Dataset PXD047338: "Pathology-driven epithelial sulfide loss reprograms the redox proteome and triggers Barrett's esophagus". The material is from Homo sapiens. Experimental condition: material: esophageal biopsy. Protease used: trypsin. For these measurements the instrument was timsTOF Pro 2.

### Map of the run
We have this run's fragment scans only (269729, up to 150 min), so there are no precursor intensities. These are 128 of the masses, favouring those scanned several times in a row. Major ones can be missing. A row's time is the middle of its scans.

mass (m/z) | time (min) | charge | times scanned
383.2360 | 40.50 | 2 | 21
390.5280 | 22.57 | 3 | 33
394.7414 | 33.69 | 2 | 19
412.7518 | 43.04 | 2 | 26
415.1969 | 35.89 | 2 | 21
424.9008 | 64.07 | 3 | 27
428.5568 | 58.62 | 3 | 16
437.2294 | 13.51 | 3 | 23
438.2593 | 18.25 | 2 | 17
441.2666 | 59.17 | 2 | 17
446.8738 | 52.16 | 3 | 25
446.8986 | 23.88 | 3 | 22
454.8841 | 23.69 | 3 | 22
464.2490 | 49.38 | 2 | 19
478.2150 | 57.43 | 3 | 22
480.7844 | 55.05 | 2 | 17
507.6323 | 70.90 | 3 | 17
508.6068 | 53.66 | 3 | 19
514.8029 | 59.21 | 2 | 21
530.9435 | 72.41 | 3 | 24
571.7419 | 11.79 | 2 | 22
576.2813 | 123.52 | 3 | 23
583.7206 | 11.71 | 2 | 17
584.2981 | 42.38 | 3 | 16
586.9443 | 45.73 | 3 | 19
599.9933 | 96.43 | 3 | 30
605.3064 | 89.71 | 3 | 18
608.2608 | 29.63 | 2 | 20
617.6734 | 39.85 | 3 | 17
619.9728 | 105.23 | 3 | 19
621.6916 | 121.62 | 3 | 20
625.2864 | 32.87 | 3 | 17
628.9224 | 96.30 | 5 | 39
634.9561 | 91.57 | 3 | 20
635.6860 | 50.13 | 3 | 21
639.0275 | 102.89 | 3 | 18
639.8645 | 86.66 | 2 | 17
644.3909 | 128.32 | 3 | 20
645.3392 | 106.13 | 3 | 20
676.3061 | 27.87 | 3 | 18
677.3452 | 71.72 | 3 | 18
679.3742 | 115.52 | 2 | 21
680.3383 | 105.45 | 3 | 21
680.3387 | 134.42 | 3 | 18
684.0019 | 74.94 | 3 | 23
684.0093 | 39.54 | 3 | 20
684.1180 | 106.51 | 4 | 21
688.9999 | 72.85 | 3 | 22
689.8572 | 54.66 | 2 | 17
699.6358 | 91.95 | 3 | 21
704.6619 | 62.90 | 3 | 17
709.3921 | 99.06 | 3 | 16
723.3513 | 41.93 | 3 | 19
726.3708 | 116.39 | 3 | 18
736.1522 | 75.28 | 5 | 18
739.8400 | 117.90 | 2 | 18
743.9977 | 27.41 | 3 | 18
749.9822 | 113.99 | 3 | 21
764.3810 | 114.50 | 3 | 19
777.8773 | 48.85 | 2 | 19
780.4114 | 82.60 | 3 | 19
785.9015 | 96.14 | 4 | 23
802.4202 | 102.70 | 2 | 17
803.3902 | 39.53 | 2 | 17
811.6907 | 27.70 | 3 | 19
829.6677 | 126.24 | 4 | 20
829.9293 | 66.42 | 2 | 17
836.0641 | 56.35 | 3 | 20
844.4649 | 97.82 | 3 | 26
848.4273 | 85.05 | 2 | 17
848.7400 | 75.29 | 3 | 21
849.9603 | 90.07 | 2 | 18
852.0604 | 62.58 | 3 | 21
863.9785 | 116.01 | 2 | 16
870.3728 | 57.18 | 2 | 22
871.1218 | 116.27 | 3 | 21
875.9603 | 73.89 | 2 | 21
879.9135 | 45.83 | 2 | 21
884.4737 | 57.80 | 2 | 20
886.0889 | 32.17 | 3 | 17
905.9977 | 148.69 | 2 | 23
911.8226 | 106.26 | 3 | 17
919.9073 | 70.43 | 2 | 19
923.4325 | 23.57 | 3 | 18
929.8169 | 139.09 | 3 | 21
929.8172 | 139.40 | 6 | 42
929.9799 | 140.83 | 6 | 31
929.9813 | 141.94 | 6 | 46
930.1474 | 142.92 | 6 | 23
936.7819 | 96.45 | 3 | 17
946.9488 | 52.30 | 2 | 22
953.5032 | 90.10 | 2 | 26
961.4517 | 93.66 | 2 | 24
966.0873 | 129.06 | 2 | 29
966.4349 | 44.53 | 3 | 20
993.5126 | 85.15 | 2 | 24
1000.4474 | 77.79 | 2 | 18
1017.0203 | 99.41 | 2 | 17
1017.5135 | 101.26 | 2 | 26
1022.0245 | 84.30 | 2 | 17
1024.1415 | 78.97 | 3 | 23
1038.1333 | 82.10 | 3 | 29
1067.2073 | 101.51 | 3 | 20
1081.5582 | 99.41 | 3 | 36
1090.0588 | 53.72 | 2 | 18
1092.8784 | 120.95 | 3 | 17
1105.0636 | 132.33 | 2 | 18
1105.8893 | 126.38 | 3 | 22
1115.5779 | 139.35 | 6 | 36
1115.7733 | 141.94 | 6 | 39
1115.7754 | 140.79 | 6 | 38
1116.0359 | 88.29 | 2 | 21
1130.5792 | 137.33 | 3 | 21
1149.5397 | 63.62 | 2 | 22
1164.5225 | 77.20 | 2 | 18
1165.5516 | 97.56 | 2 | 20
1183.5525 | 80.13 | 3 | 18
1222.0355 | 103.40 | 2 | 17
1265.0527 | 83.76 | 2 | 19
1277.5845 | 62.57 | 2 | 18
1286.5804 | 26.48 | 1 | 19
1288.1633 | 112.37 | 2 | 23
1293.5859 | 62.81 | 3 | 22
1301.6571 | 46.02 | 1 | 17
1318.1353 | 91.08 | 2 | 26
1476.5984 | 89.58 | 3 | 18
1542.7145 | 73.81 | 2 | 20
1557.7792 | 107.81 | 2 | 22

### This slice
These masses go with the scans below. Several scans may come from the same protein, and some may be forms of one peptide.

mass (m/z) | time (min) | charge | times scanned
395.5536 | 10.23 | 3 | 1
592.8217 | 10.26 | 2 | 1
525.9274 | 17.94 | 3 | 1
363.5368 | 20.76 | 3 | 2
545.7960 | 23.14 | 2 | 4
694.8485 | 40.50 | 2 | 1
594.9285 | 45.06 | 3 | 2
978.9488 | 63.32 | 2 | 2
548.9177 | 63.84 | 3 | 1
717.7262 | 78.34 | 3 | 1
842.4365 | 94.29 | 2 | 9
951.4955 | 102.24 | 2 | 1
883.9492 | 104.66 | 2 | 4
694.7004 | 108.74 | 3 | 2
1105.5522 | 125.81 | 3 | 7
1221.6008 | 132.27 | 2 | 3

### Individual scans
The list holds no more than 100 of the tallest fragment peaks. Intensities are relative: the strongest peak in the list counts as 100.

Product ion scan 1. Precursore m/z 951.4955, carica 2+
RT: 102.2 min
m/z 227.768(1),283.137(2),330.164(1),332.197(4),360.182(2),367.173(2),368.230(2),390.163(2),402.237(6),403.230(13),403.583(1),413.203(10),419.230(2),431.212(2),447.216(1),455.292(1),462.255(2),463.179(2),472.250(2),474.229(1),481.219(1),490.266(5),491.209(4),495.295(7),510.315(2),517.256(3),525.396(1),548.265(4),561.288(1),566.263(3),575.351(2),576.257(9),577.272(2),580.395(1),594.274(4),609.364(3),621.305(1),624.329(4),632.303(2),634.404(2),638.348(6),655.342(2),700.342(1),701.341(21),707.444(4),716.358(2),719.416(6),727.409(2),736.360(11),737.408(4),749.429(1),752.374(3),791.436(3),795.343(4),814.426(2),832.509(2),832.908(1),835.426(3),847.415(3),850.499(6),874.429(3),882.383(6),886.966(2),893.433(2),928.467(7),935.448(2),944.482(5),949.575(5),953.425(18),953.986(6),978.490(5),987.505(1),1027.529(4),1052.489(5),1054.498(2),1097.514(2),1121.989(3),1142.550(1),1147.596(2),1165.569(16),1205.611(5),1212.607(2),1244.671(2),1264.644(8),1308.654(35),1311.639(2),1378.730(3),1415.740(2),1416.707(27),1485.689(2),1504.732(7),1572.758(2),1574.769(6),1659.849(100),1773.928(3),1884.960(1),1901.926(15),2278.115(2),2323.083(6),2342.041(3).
Assignment: EIPGGALVLVASYDDPGTK, near certain
Marked peaks: y4 at 402.24, y5 at 517.26, y7 at 795.34, y8 at 882.38, y9 at 953.43, y10 at 1052.49, y11 at 1165.57, y12 at 1264.64, y17 at 1659.85, y18++ at 886.97, b7 at 638.35, b8 at 737.41, b9 at 850.50, b10 at 949.58, y14-NH3++ at 716.36, b8-H2O at 719.42, b9-H2O at 832.51, int. PGGA at 283.14
Probably mixed in: TDITYPAGFM(+15.99)DVISIDK, charge 2, m/z 951.46; its peaks: b3 at 330.16, b4 at 431.21, y4 at 462.26, b5 at 594.27, y14 at 1572.76

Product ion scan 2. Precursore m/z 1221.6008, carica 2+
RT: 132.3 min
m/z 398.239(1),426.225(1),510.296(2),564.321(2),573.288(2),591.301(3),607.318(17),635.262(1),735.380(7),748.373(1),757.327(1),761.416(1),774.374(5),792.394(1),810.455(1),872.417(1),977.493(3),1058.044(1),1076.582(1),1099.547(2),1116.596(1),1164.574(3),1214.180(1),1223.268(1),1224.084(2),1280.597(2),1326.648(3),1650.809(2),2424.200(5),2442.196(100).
Assignment: SGVSLFSNPVQYWEIQPSTFR, very likely
Marked peaks: y5 at 607.32, y6 at 735.38, y8 at 977.49, y10 at 1326.65, y13 at 1650.81, b8 at 792.39, b8-H2O at 774.37, b9-NH3 at 872.42, b11-NH3 at 1099.55, precursor at 2442.20

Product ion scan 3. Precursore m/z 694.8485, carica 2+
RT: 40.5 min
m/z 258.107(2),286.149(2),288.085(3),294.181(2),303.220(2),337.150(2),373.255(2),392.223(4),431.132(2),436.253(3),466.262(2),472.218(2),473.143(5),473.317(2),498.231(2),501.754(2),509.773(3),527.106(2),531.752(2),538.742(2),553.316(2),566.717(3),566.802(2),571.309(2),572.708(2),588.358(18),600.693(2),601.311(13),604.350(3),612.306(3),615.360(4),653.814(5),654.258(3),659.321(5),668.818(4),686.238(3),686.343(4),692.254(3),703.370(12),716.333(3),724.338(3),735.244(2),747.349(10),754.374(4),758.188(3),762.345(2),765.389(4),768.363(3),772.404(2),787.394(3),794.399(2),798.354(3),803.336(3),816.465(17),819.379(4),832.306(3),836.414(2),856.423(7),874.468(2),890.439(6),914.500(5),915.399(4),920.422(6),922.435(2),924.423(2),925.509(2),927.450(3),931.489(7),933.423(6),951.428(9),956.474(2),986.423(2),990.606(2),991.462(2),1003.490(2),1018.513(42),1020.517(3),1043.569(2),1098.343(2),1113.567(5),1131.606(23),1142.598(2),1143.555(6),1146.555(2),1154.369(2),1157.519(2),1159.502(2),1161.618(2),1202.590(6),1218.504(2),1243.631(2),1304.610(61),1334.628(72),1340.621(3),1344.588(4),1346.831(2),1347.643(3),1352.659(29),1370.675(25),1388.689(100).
Assignment: EQISDIDDAVRK, near certain
Marked peaks: y4 at 473.32, y5 at 588.36, y6 at 703.37, y7 at 816.47, y8 at 931.49, y9 at 1018.51, y10 at 1131.61, b2 at 258.11, b6 at 686.34, y5-NH3 at 571.31

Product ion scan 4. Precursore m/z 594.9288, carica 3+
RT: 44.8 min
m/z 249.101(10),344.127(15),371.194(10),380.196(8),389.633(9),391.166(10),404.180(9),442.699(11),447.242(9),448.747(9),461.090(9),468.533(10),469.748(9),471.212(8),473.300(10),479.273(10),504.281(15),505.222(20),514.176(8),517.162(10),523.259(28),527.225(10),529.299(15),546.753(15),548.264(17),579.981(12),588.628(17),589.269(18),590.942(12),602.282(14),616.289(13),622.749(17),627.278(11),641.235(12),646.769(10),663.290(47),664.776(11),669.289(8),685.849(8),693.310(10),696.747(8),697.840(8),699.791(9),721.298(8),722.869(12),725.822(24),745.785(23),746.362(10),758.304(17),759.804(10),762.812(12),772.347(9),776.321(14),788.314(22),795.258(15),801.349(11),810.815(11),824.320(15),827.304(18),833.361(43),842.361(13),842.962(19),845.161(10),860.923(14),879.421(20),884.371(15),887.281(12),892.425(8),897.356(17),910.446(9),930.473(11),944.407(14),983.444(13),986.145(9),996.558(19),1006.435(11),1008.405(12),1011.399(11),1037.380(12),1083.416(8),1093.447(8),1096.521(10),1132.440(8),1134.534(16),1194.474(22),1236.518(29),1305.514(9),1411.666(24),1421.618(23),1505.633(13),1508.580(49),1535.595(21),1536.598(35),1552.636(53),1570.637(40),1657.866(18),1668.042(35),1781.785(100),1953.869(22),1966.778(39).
Assignment: VIEHIM(+15.99)EDLDTNADK plus an aluminium ion in place of three protons (+23.958 Da), site not determined, very likely
Marked peaks: y5 at 548.26, y6++ at 344.13, y12++ at 721.30, y13 at 1570.64, y14++ at 842.36, b8 at 983.44, b9 at 1096.52, b12++ at 725.82, y8-H2O at 897.36, y13-H2O at 1552.64, y14-H2O++ at 833.36

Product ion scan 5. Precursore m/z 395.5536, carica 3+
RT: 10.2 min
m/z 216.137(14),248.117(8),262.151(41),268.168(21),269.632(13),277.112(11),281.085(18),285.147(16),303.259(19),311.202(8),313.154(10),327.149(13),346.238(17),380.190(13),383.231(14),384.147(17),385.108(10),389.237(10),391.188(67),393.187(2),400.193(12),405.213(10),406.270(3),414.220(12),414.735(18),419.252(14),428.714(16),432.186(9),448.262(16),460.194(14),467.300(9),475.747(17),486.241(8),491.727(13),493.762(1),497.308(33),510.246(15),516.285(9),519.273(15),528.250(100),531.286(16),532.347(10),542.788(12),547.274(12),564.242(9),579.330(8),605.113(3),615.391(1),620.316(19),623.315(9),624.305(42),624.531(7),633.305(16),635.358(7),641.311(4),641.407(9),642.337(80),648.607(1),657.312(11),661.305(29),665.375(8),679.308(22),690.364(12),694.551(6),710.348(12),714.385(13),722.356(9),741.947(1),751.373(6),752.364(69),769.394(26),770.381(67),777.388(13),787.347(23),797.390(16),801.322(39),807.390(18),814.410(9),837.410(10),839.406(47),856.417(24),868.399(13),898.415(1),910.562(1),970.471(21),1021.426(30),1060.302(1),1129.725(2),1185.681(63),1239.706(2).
Assignment: SKLSQLHESR, near certain
Marked peaks: y2 at 262.15, y3 at 391.19, y4 at 528.25, y6 at 769.39, y7 at 856.42, y7++ at 428.71, b2 at 216.14, y4-H2O at 510.25, y5-H2O at 623.32, y5-NH3 at 624.31, y6-H2O at 751.37, y6-NH3 at 752.36, y7-NH3 at 839.41, b3-H2O at 311.20, int. LHE at 380.19

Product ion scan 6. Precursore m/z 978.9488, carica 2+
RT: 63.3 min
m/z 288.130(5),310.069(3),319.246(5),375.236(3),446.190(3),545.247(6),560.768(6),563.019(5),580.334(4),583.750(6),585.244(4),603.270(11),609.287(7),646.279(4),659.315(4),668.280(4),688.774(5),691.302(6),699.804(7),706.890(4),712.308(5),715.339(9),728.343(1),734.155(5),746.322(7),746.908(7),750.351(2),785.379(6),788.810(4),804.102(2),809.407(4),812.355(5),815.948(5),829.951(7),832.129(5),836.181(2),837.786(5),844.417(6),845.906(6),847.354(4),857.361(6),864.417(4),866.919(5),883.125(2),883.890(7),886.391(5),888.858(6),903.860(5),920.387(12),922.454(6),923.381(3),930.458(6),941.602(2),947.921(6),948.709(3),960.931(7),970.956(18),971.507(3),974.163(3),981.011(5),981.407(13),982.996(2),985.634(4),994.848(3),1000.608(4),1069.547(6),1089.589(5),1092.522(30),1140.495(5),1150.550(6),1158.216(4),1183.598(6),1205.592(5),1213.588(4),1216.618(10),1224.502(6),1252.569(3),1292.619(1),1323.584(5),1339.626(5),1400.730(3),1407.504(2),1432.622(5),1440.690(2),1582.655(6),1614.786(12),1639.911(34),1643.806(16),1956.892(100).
Assignment: M(+15.99)EQLM(+15.99)SITQEETESLR, very likely
Marked peaks: y3 at 375.24, y9 at 1092.52, y10 at 1205.59, y11 at 1292.62, b13 at 1582.66, b7-H2O at 847.35, precursor at 1956.89

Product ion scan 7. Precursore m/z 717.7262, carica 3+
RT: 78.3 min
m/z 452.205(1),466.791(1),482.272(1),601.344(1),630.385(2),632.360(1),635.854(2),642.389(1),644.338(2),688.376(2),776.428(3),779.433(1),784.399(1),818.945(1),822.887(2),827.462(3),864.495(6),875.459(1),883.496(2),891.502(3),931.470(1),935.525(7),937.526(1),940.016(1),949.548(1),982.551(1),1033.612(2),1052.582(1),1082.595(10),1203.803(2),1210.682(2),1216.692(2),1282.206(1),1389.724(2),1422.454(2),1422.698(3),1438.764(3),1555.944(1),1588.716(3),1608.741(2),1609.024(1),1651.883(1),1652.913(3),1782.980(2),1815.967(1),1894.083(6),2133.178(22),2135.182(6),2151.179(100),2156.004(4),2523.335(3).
Assignment: E(+14.02)QIKSLNNQFASFIDKVR, toss-up or EQIK(+14.02)SLNNQFASFIDKVR, long shot
The site of the modification is ambiguous.
Marked peaks for the first candidate: y5 at 630.39, y7 at 864.50, y8 at 935.53, y9 at 1082.60, y10 at 1210.68, y12 at 1438.76, y13++ at 776.43, b7 at 827.46, b11++ at 644.34, b15++ at 875.46

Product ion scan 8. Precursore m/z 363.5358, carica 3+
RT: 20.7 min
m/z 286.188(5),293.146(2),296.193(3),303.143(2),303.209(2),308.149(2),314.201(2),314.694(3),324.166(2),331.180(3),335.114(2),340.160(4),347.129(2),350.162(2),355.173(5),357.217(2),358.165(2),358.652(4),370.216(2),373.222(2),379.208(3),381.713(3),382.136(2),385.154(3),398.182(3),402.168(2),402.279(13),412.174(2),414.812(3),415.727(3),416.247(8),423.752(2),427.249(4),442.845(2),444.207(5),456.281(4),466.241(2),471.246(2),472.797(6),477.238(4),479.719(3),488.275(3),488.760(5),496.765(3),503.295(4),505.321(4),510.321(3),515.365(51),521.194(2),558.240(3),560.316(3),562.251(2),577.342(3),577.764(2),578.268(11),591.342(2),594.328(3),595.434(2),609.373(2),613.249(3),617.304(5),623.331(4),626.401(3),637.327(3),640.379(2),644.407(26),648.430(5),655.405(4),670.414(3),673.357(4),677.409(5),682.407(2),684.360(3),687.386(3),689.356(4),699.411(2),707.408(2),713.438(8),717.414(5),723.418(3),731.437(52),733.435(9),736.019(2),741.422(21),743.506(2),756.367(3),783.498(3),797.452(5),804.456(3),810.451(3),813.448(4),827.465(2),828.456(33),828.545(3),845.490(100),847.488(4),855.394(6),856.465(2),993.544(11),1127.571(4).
Assignment: SGVNSELVKR, near certain
Marked peaks: y2 at 303.21, y3 at 402.28, y4 at 515.37, y5 at 644.41, y6 at 731.44, y7 at 845.49, b4 at 358.17, y2-NH3 at 286.19, y5-H2O at 626.40, y6-H2O at 713.44, y6-H2O++ at 357.22, y7-H2O at 827.47, y7-NH3 at 828.46, b4-H2O at 340.16, int. NSEL at 444.21

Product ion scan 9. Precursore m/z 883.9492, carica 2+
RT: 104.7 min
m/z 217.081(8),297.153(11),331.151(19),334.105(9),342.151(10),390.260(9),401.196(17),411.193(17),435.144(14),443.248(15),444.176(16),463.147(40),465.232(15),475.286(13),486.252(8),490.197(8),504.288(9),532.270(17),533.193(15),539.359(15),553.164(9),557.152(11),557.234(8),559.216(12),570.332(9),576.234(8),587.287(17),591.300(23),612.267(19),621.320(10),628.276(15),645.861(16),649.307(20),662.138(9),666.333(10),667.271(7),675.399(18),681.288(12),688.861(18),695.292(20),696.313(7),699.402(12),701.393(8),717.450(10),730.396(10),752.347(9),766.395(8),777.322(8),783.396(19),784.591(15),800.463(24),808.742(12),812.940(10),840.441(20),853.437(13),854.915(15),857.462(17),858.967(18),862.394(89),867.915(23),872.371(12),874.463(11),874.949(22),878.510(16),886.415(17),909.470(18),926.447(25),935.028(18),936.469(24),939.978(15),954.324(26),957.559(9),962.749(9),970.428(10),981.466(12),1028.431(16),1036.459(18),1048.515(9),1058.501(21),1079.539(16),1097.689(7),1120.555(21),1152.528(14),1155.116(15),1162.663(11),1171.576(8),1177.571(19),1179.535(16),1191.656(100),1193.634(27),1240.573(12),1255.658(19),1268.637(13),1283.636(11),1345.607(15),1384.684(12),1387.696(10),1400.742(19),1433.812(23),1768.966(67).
Assignment: DAM(+15.99)ELPDYVLLTATAK, very likely
Marked peaks: y7 at 717.45, y11 at 1191.66, b3 at 334.11, b4 at 463.15, b5 at 576.23, precursor-H2O++ at 874.95

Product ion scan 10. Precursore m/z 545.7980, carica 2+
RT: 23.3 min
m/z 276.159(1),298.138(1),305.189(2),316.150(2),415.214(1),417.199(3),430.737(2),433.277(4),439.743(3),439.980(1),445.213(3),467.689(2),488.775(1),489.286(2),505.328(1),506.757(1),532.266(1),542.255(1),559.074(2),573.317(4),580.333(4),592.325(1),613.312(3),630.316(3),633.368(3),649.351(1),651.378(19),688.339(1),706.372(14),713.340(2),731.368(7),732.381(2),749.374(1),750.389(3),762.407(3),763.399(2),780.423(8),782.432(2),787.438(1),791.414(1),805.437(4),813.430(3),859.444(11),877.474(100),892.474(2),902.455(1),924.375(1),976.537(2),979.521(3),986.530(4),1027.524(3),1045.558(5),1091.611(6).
Assignment: NVPEAFKGTK, near certain
Marked peaks: y4 at 433.28, y6 at 651.38, y7 at 780.42, y8 at 877.47, y9 at 976.54, y9++ at 488.78, y6-H2O at 633.37, y7-H2O at 762.41, y7-NH3 at 763.40, int. PEA at 298.14

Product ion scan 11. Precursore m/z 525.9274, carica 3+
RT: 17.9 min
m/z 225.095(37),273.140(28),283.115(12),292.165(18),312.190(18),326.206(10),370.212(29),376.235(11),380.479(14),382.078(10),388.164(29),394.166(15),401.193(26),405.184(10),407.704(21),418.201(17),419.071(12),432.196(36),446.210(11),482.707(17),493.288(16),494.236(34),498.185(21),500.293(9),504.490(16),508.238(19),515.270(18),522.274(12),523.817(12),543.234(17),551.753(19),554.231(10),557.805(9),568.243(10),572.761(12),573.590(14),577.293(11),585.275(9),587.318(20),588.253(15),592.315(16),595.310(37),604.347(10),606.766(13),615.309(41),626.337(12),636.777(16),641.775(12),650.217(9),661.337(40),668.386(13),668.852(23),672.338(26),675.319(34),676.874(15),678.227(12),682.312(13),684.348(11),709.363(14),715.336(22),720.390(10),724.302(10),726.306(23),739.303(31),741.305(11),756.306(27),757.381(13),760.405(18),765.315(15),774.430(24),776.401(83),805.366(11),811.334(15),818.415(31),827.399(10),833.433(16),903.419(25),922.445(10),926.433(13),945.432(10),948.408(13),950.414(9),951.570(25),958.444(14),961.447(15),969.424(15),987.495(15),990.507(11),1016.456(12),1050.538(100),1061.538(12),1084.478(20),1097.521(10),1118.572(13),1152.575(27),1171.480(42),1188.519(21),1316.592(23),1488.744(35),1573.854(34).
Assignment: SHYKVGENADSQIK, near certain
Marked peaks: y6 at 661.34, y9 at 961.45, y13 at 1488.74, b2 at 225.10, b3 at 388.16, b5 at 615.31, b6 at 672.34, b7++ at 401.19, b11 at 1188.52, b12 at 1316.59, b13++ at 715.34, y7-H2O at 757.38, b9-NH3 at 969.42, b10-NH3 at 1084.48, b11-NH3 at 1171.48

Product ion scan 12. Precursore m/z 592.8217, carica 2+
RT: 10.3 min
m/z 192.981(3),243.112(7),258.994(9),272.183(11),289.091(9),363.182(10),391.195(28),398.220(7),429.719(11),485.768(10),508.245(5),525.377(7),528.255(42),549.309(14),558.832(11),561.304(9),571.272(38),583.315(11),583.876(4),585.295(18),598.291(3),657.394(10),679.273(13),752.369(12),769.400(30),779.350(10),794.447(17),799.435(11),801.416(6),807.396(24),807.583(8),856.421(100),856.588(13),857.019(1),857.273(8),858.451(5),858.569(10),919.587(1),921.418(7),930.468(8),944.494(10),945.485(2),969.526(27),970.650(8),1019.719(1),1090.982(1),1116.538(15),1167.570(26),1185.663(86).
Same neutral mass as scan 5, in a different charge state and at about the same time. The peaks in common include scan 5's y3, y4, y6 and y7.
Assignment: SKLSQLHESR, near certain
Marked peaks: y3 at 391.20, y4 at 528.26, y6 at 769.40, y7 at 856.42, y8 at 969.53, y9++ at 549.31, b6 at 657.39, b7 at 794.45, y6-NH3 at 752.37

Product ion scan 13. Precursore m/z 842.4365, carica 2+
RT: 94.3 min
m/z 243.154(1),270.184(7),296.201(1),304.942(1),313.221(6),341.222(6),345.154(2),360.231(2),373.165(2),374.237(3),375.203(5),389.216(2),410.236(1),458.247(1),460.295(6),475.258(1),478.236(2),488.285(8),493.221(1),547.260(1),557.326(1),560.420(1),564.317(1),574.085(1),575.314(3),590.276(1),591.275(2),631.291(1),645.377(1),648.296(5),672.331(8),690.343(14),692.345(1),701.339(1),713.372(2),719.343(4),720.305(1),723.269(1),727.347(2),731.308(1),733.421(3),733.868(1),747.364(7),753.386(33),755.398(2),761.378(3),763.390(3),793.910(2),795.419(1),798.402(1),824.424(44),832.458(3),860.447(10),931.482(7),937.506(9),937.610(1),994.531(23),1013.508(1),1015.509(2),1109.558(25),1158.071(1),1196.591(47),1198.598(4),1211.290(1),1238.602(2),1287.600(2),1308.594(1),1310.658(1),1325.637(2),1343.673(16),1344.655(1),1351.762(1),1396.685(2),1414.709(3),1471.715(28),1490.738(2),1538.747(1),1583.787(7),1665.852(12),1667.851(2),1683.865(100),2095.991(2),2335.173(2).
Assignment: GVLHQ(+0.98)VM(+15.99)VLDSEALR, very likely
Marked peaks: y4 at 488.29, y5 at 575.31, y6 at 690.34, y12 at 1414.71, b3 at 270.18, b9 at 994.53, b10 at 1109.56, b11 at 1196.59, b12 at 1325.64, b13 at 1396.69, b14++ at 755.40, y6-H2O at 672.33, b12-NH3 at 1308.59

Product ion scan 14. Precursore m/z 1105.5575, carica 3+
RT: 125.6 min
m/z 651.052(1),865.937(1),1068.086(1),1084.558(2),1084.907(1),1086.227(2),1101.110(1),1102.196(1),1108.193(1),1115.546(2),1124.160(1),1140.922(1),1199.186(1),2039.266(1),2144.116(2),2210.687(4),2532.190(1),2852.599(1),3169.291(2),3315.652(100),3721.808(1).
Assignment: no confident match

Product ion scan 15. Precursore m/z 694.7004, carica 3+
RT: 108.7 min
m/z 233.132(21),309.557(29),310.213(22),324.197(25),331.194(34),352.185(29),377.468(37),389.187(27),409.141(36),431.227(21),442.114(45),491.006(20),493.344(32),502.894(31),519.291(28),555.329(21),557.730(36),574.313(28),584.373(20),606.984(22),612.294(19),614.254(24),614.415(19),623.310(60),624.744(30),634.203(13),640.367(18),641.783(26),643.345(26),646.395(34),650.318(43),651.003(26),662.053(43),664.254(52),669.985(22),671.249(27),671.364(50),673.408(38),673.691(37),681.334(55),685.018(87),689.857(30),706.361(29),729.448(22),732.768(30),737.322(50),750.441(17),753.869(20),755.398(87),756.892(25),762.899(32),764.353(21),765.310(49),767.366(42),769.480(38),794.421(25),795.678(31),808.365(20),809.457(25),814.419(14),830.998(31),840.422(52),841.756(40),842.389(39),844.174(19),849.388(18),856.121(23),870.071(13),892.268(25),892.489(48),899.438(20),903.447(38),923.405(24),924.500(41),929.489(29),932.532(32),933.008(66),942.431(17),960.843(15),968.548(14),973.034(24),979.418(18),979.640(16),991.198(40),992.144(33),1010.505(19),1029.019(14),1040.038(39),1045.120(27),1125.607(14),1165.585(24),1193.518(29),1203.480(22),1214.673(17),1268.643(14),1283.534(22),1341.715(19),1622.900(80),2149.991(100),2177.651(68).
Assignment: AM(+15.99)LQLLQDKDTYSWLLK, very likely
Marked peaks: y5 at 646.40, y6 at 809.46, y10 at 1268.64, y12++ at 755.40, y13 at 1622.90, y15++ at 932.53, b8 at 929.49, y7-H2O at 892.49, y11-H2O++ at 689.86, b13-NH3++ at 753.87, b15-NH3++ at 903.45

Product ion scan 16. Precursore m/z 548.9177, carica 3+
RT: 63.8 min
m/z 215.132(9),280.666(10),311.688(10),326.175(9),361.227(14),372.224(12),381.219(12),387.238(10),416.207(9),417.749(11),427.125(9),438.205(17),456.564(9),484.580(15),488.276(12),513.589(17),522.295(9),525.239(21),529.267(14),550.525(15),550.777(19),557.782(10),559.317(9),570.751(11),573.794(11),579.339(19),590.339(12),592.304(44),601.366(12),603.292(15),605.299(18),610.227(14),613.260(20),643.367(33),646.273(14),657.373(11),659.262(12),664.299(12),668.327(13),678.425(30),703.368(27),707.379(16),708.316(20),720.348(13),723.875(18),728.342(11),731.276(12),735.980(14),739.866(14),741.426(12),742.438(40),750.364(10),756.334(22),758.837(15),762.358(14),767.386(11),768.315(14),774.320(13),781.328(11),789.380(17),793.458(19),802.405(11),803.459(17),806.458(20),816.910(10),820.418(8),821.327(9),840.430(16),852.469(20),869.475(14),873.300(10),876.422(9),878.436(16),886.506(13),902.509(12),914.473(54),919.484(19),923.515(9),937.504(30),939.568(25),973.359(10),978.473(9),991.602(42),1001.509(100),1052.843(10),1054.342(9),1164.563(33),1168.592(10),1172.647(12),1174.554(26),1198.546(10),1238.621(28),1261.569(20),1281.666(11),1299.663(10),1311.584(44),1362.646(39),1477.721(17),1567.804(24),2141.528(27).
Assignment: AFDM(+15.99)YSGDVM(+15.99)HLVK, very likely
Marked peaks: y5 at 643.37, y6 at 742.44, y8 at 914.47, y9 at 1001.51, y10 at 1164.56, y11 at 1311.58, y13+++ at 525.24, b6 at 731.28, y7-CH4SO at 793.46, y7-NH3 at 840.43, y9-CH4SO at 937.50, y10-H2O++ at 573.79

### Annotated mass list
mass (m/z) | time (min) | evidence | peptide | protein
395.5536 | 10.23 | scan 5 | SKLSQLHESR | EPS15L1
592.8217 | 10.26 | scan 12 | SKLSQLHESR | EPS15L1
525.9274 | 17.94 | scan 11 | SHYKVGENADSQIK | H1-0
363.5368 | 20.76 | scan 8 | SGVNSELVKR | DEK
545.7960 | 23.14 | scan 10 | NVPEAFKGTK | WBP2
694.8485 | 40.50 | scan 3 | EQISDIDDAVRK | SUB1
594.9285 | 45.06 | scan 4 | VIEHIM(+15.99)EDLDTNADK with an aluminium ion in place of three protons (+23.958 Da) (unlocalised) | S100A9
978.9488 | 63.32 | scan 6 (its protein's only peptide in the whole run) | M(+15.99)EQLM(+15.99)SITQEETESLR | LRSAM1 (rests on one peptide)
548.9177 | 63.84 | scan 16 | AFDM(+15.99)YSGDVM(+15.99)HLVK | FAM3D
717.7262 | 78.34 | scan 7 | E(+14.02)QIKSLNNQFASFIDKVR (site uncertain) | KRT1 (or a close relative), a contaminant
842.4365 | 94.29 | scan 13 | GVLHQ(+0.98)VM(+15.99)VLDSEALR | DNAJC11
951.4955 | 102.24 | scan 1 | EIPGGALVLVASYDDPGTK | FAM3D
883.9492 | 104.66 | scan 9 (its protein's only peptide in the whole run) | DAM(+15.99)ELPDYVLLTATAK | PPFIBP1 (rests on one peptide)
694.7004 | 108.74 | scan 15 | AM(+15.99)LQLLQDKDTYSWLLK | MX1
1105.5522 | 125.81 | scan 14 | unknown | -
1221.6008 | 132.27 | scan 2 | SGVSLFSNPVQYWEIQPSTFR | DCN

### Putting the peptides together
- Scans 1 and 16: 2 peptides of Protein FAM3D (FAM3D, Q96BQ1). These scans cover residues 118-131 and 135-153 of its 224 residues.